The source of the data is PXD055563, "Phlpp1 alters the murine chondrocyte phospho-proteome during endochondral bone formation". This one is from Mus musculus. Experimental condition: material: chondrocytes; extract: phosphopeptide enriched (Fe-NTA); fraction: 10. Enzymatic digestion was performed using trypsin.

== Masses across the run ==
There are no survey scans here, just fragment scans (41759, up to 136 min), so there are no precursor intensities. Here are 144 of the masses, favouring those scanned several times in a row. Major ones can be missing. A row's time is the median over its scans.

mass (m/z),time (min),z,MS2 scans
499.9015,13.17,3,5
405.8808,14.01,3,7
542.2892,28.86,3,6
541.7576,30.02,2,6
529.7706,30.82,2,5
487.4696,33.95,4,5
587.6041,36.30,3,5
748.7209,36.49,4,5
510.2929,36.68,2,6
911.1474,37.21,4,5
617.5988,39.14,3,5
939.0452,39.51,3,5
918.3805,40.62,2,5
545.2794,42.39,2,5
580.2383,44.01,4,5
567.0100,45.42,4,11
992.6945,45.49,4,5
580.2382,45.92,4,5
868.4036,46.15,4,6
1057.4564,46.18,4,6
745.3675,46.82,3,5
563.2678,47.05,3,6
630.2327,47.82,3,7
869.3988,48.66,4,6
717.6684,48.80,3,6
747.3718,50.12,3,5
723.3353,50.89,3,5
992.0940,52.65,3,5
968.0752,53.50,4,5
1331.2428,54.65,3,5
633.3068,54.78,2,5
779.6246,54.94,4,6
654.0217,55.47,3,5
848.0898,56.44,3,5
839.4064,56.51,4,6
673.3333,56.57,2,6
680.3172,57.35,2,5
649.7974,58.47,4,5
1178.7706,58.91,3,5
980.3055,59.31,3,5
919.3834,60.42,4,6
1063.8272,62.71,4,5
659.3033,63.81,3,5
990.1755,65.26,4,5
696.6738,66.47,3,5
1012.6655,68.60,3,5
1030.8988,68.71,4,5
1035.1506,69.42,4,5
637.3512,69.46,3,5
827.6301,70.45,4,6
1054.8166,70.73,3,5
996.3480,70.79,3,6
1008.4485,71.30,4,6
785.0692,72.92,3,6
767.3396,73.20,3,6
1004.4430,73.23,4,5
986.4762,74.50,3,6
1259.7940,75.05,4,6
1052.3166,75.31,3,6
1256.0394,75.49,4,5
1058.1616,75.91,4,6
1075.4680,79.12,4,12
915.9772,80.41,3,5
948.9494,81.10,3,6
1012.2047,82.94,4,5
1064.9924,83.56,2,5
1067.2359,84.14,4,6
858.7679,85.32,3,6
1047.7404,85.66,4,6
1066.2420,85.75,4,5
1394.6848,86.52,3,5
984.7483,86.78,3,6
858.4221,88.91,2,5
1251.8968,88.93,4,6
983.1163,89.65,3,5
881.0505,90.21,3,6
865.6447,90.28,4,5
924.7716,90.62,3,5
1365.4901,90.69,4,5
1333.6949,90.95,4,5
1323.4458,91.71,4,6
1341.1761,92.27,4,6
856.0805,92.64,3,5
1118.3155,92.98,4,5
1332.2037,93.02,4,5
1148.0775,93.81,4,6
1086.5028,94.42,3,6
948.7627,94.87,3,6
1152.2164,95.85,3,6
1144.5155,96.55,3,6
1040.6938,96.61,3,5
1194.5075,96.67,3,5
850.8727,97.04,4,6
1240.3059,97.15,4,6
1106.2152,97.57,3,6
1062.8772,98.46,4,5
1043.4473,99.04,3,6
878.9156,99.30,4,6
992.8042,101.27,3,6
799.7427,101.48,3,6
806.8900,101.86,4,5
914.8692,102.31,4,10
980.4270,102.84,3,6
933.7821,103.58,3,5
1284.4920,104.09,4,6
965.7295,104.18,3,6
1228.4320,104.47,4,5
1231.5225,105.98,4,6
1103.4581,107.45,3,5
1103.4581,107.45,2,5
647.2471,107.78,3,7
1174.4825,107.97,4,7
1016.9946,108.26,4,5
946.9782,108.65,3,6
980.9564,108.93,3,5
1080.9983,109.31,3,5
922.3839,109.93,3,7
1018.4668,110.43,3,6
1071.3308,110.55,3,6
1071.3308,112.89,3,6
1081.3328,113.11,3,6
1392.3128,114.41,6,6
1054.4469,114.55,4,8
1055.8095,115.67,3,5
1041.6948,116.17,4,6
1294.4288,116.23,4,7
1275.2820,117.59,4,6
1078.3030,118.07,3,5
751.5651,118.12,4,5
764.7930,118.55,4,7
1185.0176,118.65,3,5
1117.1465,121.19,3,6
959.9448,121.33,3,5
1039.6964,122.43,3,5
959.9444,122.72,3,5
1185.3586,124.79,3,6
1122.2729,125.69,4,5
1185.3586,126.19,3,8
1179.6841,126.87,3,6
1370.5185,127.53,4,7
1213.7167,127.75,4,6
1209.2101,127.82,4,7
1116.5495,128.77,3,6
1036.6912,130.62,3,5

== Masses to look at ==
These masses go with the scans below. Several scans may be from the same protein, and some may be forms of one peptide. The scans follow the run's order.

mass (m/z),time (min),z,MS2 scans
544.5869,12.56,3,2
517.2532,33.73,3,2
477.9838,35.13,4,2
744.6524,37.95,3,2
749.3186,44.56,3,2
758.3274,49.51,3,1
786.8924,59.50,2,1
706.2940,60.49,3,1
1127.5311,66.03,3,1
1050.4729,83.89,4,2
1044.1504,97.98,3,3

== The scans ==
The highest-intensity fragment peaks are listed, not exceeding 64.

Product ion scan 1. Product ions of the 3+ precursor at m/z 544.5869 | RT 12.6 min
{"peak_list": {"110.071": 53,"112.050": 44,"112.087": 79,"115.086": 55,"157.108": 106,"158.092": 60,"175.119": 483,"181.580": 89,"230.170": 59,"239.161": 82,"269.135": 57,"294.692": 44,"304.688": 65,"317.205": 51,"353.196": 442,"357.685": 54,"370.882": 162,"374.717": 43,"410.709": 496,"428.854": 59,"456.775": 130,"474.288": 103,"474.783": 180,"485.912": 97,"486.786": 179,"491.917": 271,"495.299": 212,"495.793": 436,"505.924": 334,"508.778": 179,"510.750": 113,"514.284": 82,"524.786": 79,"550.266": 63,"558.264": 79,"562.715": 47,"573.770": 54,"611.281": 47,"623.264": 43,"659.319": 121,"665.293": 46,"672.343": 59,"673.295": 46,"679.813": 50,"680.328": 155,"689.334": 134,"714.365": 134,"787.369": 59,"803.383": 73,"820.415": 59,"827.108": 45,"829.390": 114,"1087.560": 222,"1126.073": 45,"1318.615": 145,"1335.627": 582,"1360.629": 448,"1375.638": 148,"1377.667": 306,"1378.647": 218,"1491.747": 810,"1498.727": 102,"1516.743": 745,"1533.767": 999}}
Proposed peptide: (+304.21)-REDDAES(+79.97)GGRR, firm, 99%
Protein: Band 4.1-like protein 1 (Epb41l1, Q9Z2H5)
Labelled peaks: 112.087 (R-NH3 immonium) | 157.108 (y1-H2O) | 158.092 (y1-NH3) | 175.119 (y1) | 353.196 (b3^2) | 357.685 (y7-H3PO4^2) | 410.709 (b4^2) | 510.750 (b6^2) | 514.284 (y5-H3PO4) | 573.770 (b8-H3PO4^2) | 680.328 (b10-H3PO4^2) | 714.365 (y7-H3PO4) | 803.383 (b4-NH3) | 820.415 (b4) | 829.390 (y8-H3PO4)

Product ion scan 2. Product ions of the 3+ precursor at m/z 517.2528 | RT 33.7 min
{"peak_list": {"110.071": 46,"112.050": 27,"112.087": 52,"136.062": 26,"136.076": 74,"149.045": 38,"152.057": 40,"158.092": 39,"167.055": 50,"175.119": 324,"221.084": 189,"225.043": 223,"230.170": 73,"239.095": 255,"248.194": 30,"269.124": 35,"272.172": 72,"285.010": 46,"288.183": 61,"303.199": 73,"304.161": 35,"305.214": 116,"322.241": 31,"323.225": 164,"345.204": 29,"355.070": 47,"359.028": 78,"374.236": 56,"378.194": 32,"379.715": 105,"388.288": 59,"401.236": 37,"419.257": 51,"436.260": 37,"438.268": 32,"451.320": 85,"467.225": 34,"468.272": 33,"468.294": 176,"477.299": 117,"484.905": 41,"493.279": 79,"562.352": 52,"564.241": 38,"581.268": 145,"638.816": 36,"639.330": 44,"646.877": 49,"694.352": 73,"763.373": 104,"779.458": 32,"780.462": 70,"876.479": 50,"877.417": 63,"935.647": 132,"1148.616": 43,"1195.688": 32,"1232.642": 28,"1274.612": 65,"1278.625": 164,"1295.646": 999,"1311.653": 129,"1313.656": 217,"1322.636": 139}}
Proposed peptide: (+304.21)-NRNS(+79.97)INYER, firm, 99%
Protein: Bone morphogenetic protein receptor type-2 (Bmpr2, O35607)
Labelled peaks: 112.087 (R-NH3 immonium) | 136.076 (Y immonium) | 158.092 (y1-NH3) | 175.119 (y1) | 288.183 (b2^2) | 304.161 (y2) | 305.214 (intact tag) | 345.204 (b3^2) | 379.715 (b4-H3PO4^2) | 419.257 (b1) | 436.260 (b5-H3PO4^2) | 467.225 (y3) | 493.279 (b6-H3PO4^2) | 564.241 (y4-NH3) | 581.268 (y4) | 639.330 (b8-H3PO4^2) | 694.352 (y5) | 763.373 (y6-H3PO4) | 877.417 (y7-H3PO4) | 1148.616 (b7-H3PO4)

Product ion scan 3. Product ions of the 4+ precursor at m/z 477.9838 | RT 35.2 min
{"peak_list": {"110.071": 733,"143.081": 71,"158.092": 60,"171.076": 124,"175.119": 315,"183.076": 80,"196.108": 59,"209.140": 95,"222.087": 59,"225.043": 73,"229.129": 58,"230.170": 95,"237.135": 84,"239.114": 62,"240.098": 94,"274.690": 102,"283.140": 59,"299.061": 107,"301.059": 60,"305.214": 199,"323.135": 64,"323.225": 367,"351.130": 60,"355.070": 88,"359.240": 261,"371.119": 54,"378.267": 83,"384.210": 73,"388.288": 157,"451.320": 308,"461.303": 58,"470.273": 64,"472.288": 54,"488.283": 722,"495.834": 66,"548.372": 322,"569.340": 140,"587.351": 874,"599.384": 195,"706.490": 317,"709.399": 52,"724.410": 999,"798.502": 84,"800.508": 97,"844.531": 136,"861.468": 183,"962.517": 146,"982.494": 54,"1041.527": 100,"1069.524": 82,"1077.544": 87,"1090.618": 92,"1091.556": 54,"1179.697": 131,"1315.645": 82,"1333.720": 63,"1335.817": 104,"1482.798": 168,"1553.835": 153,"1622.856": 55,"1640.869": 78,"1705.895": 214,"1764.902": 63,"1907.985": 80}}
Proposed peptide: (+304.21)-S(+79.97)TSATDTHHVELAR, tentative, 40% / (+304.21)-STS(+79.97)ATDTHHVELAR, speculative, 25% / (+304.21)-ST(+79.97)SATDTHHVELAR, speculative, 25% / (+304.21)-STSAT(+79.97)DTHHVELAR, speculative, 5%
The site of the modification is ambiguous.
Protein: Branched-chain alpha-ketoacid dehydrogenase kinase (Bckdk, O55028)
Labelled peaks for the leading candidate: 110.071 (H immonium) | 158.092 (y1-NH3) | 175.119 (y1) | 209.140 (int HV-CO) | 229.129 (y2-NH3) | 237.135 (int HV) | 239.114 (int TH) | 305.214 (intact tag) | 359.240 (y3) | 470.273 (y4-H2O) | 488.283 (y4) | 569.340 (y5-H2O) | 587.351 (y5) | 724.410 (y6) | 861.468 (y7) | 962.517 (y8) | 1077.544 (y9)

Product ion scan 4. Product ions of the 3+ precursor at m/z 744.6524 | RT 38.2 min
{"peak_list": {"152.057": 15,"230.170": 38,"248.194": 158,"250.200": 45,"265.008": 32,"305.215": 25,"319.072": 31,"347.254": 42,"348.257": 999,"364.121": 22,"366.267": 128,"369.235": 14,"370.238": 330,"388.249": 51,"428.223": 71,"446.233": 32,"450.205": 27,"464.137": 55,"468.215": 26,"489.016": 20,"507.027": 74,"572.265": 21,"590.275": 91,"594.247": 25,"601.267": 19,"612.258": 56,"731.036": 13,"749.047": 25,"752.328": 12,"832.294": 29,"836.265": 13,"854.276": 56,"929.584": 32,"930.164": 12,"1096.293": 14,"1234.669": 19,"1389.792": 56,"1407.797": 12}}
Proposed peptide: none found

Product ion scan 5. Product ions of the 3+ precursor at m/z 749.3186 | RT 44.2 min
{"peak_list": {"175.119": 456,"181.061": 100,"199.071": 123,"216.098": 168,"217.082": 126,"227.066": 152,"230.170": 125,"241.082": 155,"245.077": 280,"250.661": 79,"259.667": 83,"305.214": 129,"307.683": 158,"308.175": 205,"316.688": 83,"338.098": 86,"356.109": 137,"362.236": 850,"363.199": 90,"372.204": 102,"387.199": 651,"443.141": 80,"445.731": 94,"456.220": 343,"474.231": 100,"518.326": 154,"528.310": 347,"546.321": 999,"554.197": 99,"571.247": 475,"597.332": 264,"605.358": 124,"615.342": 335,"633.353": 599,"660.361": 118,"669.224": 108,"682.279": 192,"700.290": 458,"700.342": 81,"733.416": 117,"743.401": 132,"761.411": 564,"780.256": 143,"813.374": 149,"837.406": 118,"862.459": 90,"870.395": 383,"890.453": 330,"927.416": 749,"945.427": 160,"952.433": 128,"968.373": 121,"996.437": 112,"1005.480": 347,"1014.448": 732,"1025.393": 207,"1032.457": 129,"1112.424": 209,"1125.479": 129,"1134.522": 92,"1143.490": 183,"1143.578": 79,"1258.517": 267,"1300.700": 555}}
Proposed peptide: (+304.21)-GPSSQEDESGGLEDS(+79.97)PDR, firm, 99%
Protein: Band 4.1-like protein 1 (Epb41l1, Q9Z2H5)
Labelled peaks: 175.119 (y1) | 199.071 (int ES-H2O) | 216.098 (int SQ) | 217.082 (int ES) | 227.066 (int ED-H2O) | 245.077 (int ED) | 305.214 (intact tag) | 362.236 (b1) | 387.199 (y3) | 456.220 (y4-H3PO4) | 518.326 (a3) | 528.310 (b3-H2O) | 546.321 (b3) | 554.197 (y4) | 571.247 (y5-H3PO4) | 605.358 (a4) | 615.342 (b4-H2O) | 633.353 (b4) | 669.224 (y5) | 700.290 (y6-H3PO4) | 733.416 (a5) | 743.401 (b5-H2O) | 761.411 (b5) | 780.256 (y6-H2O) | 813.374 (y7-H3PO4) | 862.459 (a6) | 870.395 (y8-H3PO4) | 890.453 (b6) | 927.416 (y9-H3PO4) | 968.373 (y8) | 1005.480 (b7) | 1014.448 (y10-H3PO4) | 1025.393 (y9) | 1112.424 (y10) | 1134.522 (b8) | 1143.490 (y11-H3PO4) | 1258.517 (y12-H3PO4)

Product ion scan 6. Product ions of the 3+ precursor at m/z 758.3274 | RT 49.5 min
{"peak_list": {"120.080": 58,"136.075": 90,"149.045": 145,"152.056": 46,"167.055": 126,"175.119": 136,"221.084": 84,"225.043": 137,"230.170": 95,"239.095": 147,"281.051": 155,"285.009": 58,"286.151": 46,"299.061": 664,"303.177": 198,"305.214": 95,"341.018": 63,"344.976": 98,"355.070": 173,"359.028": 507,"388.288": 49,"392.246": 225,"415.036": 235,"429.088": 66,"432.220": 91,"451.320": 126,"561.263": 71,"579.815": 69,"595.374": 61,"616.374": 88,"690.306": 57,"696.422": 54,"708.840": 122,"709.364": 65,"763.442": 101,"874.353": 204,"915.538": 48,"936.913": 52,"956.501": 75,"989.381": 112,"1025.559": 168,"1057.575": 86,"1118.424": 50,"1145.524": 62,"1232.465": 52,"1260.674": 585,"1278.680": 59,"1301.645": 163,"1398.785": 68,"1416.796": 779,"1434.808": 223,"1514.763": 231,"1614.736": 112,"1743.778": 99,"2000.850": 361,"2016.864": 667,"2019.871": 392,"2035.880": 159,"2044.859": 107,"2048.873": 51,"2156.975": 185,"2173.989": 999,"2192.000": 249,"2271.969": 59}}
Proposed peptide: (+304.21)-RTAFYNEDDS(+79.97)EEEQR, firm, 99%
Protein: PH-interacting protein (Phip, Q8VDD9)
Labelled peaks: 120.080 (F immonium) | 136.075 (Y immonium) | 175.119 (y1) | 286.151 (y2-NH3) | 303.177 (y2) | 305.214 (intact tag) | 432.220 (y3) | 561.263 (y4) | 616.374 (b3-NH3) | 690.306 (y5) | 708.840 (b9^2) | 763.442 (b4-NH3) | 874.353 (y7-H3PO4) | 936.913 (b13-H3PO4^2) | 989.381 (y8-H3PO4) | 1057.575 (b6) | 1118.424 (y9-H3PO4) | 1232.465 (y10-H3PO4) | 1301.645 (b8) | 1614.736 (b11-H3PO4) | 1743.778 (b12-H3PO4)

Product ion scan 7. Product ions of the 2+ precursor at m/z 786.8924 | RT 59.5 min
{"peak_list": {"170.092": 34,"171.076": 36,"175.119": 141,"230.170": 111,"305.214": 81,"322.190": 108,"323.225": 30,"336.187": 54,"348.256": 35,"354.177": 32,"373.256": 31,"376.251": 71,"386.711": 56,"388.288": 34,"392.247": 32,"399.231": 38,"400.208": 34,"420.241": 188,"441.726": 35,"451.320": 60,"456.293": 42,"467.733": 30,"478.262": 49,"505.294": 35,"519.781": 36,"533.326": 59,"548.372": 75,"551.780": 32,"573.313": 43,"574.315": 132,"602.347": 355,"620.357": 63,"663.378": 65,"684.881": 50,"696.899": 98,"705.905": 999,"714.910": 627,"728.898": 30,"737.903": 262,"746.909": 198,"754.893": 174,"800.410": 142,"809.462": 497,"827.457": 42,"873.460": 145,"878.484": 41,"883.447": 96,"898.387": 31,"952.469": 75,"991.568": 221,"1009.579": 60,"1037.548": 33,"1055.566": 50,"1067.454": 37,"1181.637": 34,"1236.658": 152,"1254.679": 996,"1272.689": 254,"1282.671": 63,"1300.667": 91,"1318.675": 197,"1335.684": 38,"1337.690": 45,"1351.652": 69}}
Proposed peptide: (+304.21)-DLS(+79.97)PQQM(+15.99)VVR, firm, 99%
Protein: Histidine--tRNA ligase, mitochondrial (Hars2, Q99KK9)
Labelled peaks: 175.119 (y1) | 305.214 (intact tag) | 373.256 (y3) | 392.247 (a1) | 420.241 (b1) | 456.293 (y4-CH4SO) | 533.326 (b2) | 602.347 (b3-H3PO4) | 737.903 (p-H3PO4^2) | 754.893 (p-CH4SO^2) | 809.462 (y7-CH4SO) | 827.457 (b5-H3PO4) | 873.460 (y7) | 1055.566 (y9-H3PO4)

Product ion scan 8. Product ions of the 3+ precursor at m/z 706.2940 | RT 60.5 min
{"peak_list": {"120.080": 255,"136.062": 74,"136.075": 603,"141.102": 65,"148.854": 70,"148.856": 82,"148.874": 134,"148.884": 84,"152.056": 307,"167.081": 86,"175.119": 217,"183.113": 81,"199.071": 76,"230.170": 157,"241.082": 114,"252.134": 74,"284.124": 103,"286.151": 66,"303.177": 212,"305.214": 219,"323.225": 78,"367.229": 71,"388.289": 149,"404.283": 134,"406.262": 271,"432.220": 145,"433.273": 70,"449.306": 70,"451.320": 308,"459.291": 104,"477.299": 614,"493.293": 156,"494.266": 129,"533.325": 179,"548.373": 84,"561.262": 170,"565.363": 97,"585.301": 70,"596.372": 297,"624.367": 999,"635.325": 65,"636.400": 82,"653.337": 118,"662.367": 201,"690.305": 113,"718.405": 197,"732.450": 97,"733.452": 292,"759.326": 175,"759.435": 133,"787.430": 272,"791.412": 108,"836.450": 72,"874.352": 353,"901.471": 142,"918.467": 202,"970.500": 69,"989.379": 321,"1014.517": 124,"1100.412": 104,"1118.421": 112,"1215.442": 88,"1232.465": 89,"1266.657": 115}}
Compared with scan 6, the neutral mass is about 156.10 Da lighter. The peaks in common include that scan's y1, y2, y3, y4 and y5. Moved by the same mass: that scan's b6 to 901.471 (b5 here).
Proposed peptide: (+304.21)-TAFYNEDDS(+79.97)EEEQR, firm, 99%
Protein: PH-interacting protein (Phip, Q8VDD9)
Labelled peaks: 120.080 (F immonium) | 136.075 (Y immonium) | 175.119 (y1) | 286.151 (y2-NH3) | 303.177 (y2) | 305.214 (intact tag) | 406.262 (b1) | 432.220 (y3) | 449.306 (a2) | 459.291 (b2-H2O) | 477.299 (b2) | 561.262 (y4) | 596.372 (a3) | 624.367 (b3) | 690.305 (y5) | 759.326 (y6-H3PO4) | 759.435 (a4) | 787.430 (b4) | 874.352 (y7-H3PO4) | 901.471 (b5) | 989.379 (y8-H3PO4) | 1118.421 (y9-H3PO4) | 1232.465 (y10-H3PO4)

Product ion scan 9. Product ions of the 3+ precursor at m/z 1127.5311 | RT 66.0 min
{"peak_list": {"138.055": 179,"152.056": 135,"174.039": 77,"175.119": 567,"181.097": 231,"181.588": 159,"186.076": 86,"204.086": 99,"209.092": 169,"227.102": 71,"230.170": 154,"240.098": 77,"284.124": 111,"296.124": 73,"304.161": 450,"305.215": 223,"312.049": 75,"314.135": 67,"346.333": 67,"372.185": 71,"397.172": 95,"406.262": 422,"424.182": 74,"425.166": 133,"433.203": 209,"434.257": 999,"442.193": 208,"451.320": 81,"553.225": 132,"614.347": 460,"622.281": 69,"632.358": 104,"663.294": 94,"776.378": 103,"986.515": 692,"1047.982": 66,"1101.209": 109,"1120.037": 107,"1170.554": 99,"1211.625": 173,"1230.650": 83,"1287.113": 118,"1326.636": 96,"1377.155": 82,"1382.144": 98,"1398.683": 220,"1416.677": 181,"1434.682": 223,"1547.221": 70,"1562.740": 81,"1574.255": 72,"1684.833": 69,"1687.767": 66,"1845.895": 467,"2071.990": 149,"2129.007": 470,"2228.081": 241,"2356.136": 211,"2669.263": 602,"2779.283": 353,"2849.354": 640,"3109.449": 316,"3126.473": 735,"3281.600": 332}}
Proposed peptide: (+304.21)-EPT(+79.97)PSEQVGPEGSGSAAGESRPILTEEER, tentative, 50% / (+304.21)-EPTPS(+79.97)EQVGPEGSGSAAGESRPILTEEER, speculative, 35%
The site of the modification is ambiguous.
Protein: UBX domain-containing protein 1 (Ubxn1, Q922Y1)
Labelled peaks for the leading candidate: 175.119 (y1) | 209.092 (int PE-H2O) | 227.102 (int PE) | 284.124 (int GPE) | 296.124 (int PSE-H2O) | 304.161 (y2) | 305.215 (intact tag) | 314.135 (int PSE) | 406.262 (a1) | 433.203 (y3) | 434.257 (b1) | 442.193 (int PSEQ) | 614.347 (b3-H3PO4) | 663.294 (y5) | 776.378 (y6) | 986.515 (y8) | 1211.625 (b9-H3PO4) | 1398.683 (y12-NH3) | 1845.895 (y18) | 2071.990 (y20) | 2129.007 (y21) | 2228.081 (y22) | 2356.136 (y23) | 2669.263 (y26) | 2849.354 (y28-H3PO4)

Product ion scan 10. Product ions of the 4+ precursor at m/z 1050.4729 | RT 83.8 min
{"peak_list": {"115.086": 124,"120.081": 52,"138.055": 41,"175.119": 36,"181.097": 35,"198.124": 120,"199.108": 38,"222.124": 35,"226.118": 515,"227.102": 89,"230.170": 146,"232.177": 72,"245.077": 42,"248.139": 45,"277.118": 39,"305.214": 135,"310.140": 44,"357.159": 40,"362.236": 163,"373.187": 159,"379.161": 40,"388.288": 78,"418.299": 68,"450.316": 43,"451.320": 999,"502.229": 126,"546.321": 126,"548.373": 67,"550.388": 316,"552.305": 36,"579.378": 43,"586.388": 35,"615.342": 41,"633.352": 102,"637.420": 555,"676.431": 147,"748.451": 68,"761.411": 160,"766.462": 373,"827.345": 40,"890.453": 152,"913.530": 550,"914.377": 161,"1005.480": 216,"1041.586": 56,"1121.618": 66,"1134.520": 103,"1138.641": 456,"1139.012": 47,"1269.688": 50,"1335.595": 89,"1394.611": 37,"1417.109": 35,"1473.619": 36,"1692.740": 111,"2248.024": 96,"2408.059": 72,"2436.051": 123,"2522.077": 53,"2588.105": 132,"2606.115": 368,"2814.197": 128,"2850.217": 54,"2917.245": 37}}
Relative to scan 5, the neutral mass is about 1952.93 Da heavier. The peaks in common include scan 5's b1, b3, b4, b5, b6, b7 and b8.
Proposed peptide: (+304.21)-GPSSQEDESGGLEDSPDRGAC(+57.02)ST(+79.97)PEMPQFESVK(+304.21), tentative, 60% / (+304.21)-GPSSQEDESGGLEDS(+79.97)PDRGAC(+57.02)STPEMPQFESVK(+304.21), speculative, 25% / (+304.21)-GPSSQEDESGGLEDSPDRGAC(+57.02)S(+79.97)TPEMPQFESVK(+304.21), speculative, 15%
The site of the modification is ambiguous.
Protein: Band 4.1-like protein 1 (Epb41l1, Q9Z2H5)
Labelled peaks for the leading candidate: 120.081 (F immonium) | 198.124 (int PQ-CO) | 199.108 (int PE-CO) | 226.118 (int PQ) | 227.102 (int PE) | 245.077 (int ED) | 277.118 (int FE) | 305.214 (intact tag) | 357.159 (int MPQ) | 362.236 (b1) | 373.187 (int PQF) | 451.320 (y1) | 502.229 (int PQFE) | 546.321 (b3) | 550.388 (y2) | 615.342 (b4-H2O) | 633.352 (b4) | 637.420 (y3) | 748.451 (y4-H2O) | 761.411 (b5) | 766.462 (y4) | 890.453 (b6) | 913.530 (y5) | 1005.480 (b7) | 1041.586 (y6) | 1121.618 (y7-NH3) | 1134.520 (b8) | 1138.641 (y7) | 1269.688 (y8) | 1335.595 (b11) | 1692.740 (b14) | 2408.059 (a21) | 2436.051 (b21) | 2606.115 (b23-H3PO4)

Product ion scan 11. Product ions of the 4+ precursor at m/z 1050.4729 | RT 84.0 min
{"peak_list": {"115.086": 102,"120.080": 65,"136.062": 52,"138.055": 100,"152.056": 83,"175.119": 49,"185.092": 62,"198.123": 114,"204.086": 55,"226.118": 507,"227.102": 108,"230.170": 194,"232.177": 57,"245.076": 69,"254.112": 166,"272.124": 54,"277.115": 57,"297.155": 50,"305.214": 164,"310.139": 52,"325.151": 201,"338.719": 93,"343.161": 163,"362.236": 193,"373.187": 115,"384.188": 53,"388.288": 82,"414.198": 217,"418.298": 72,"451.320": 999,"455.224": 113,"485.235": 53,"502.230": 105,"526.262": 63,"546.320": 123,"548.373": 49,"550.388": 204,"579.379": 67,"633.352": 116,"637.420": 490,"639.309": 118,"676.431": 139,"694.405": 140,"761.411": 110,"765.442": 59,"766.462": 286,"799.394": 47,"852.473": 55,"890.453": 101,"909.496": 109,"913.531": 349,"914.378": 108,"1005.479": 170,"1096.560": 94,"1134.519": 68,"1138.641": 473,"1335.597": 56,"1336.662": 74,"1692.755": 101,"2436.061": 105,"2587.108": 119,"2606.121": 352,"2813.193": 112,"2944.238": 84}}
Relative to scan 5, this peptide measures about 1952.93 Da heavier. Recurring here: that scan's b1, b3, b4, b5, b6, b7 and b8.
Proposed peptide: (+304.21)-GPSSQEDESGGLEDSPDRGAC(+57.02)ST(+79.97)PEMPQFESVK(+304.21), tentative, 50% / (+304.21)-GPSSQEDESGGLEDS(+79.97)PDRGAC(+57.02)STPEMPQFESVK(+304.21), speculative, 30% / (+304.21)-GPSSQEDESGGLEDSPDRGAC(+57.02)S(+79.97)TPEMPQFESVK(+304.21), speculative, 20%
The site of the modification is ambiguous.
Protein: Band 4.1-like protein 1 (Epb41l1, Q9Z2H5)
Labelled peaks for the leading candidate: 120.080 (F immonium) | 185.092 (int PS) | 198.123 (int PQ-CO) | 226.118 (int PQ) | 227.102 (int PE) | 245.076 (int ED) | 254.112 (int PSS-H2O) | 272.124 (int PSS) | 305.214 (intact tag) | 362.236 (b1) | 373.187 (int PQF) | 451.320 (y1) | 502.230 (int PQFE) | 546.320 (b3) | 550.388 (y2) | 633.352 (b4) | 637.420 (y3) | 761.411 (b5) | 766.462 (y4) | 890.453 (b6) | 913.531 (y5) | 1005.479 (b7) | 1134.519 (b8) | 1138.641 (y7) | 1335.597 (b11) | 1692.755 (b14) | 2436.061 (b21) | 2606.121 (b23-H3PO4)

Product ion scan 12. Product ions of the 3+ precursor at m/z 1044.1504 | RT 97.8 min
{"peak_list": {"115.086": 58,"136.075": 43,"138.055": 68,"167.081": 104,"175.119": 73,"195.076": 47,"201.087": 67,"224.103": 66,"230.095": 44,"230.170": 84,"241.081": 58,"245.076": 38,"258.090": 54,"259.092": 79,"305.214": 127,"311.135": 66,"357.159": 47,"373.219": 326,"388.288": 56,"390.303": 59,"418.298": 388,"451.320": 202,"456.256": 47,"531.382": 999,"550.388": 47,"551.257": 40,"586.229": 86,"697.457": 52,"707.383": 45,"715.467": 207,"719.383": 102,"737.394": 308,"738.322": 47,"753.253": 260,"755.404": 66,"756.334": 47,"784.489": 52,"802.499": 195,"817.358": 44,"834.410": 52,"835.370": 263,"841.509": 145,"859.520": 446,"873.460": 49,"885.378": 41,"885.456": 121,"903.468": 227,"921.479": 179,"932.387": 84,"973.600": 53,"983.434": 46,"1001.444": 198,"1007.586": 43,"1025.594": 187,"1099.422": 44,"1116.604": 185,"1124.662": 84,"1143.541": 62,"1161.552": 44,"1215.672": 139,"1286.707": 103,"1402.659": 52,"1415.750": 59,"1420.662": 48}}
Proposed peptide: (+304.21)-LLPSSGPC(+57.02)VAEVSTAEEPS(+79.97)PPST(+79.97)PTR, good, 95%
Protein: Zinc finger ZZ-type and EF-hand domain-containing protein 1 (Zzef1, Q5SSH7)
Labelled peaks: 175.119 (y1) | 201.087 (int AE) | 230.095 (int PC(+57.02)-CO) | 241.081 (int EE-H2O) | 258.090 (int PC(+57.02)) | 259.092 (int EE) | 305.214 (intact tag) | 357.159 (int PC(+57.02)V) | 373.219 (y3) | 390.303 (a1) | 418.298 (b1) | 456.256 (y4-H3PO4) | 531.382 (b2) | 586.229 (int PSSGPC(+57.02)) | 697.457 (b4-H2O) | 715.467 (b4) | 737.394 (y7-H3PO4) | 738.322 (y6) | 784.489 (b5-H2O) | 802.499 (b5) | 817.358 (y7-H2O) | 835.370 (y7) | 841.509 (b6-H2O) | 859.520 (b6) | 1001.444 (y9-H3PO4) | 1099.422 (y9) | 1116.604 (b8) | 1215.672 (b9) | 1286.707 (b10) | 1415.750 (b11)

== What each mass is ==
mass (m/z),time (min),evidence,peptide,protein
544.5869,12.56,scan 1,(+304.21)-REDDAES(+79.97)GGRR,Epb41l1
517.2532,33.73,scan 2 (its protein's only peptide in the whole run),(+304.21)-NRNS(+79.97)INYER,Bmpr2 (rests on one peptide)
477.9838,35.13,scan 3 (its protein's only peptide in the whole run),(+304.21)-S(+79.97)TSATDTHHVELAR (site uncertain),Bckdk (rests on one peptide)
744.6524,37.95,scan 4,unknown,-
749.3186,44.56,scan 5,(+304.21)-GPSSQEDESGGLEDS(+79.97)PDR,Epb41l1
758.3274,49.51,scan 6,(+304.21)-RTAFYNEDDS(+79.97)EEEQR,Phip
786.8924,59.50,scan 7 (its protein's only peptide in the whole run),(+304.21)-DLS(+79.97)PQQM(+15.99)VVR,Hars2 (rests on one peptide)
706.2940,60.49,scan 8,(+304.21)-TAFYNEDDS(+79.97)EEEQR,Phip
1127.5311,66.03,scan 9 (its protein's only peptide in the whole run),(+304.21)-EPT(+79.97)PSEQVGPEGSGSAAGESRPILTEEER (site uncertain),Ubxn1 (rests on one peptide)
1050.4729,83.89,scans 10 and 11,(+304.21)-GPSSQEDESGGLEDSPDRGAC(+57.02)ST(+79.97)PEMPQFESVK(+304.21) (site uncertain),Epb41l1
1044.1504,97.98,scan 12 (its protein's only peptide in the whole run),(+304.21)-LLPSSGPC(+57.02)VAEVSTAEEPS(+79.97)PPST(+79.97)PTR,Zzef1 (rests on one peptide)

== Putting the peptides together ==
- Scans 1, 5, 10 and 11: 3 peptides of Band 4.1-like protein 1 (Epb41l1, Q9Z2H5). These scans cover residues 455-465 and 663-695 of its 879 residues.
- Scans 6 and 8: 2 peptides of PH-interacting protein (Phip, Q8VDD9). These scans cover residues 1774-1788 of its 1821 residues.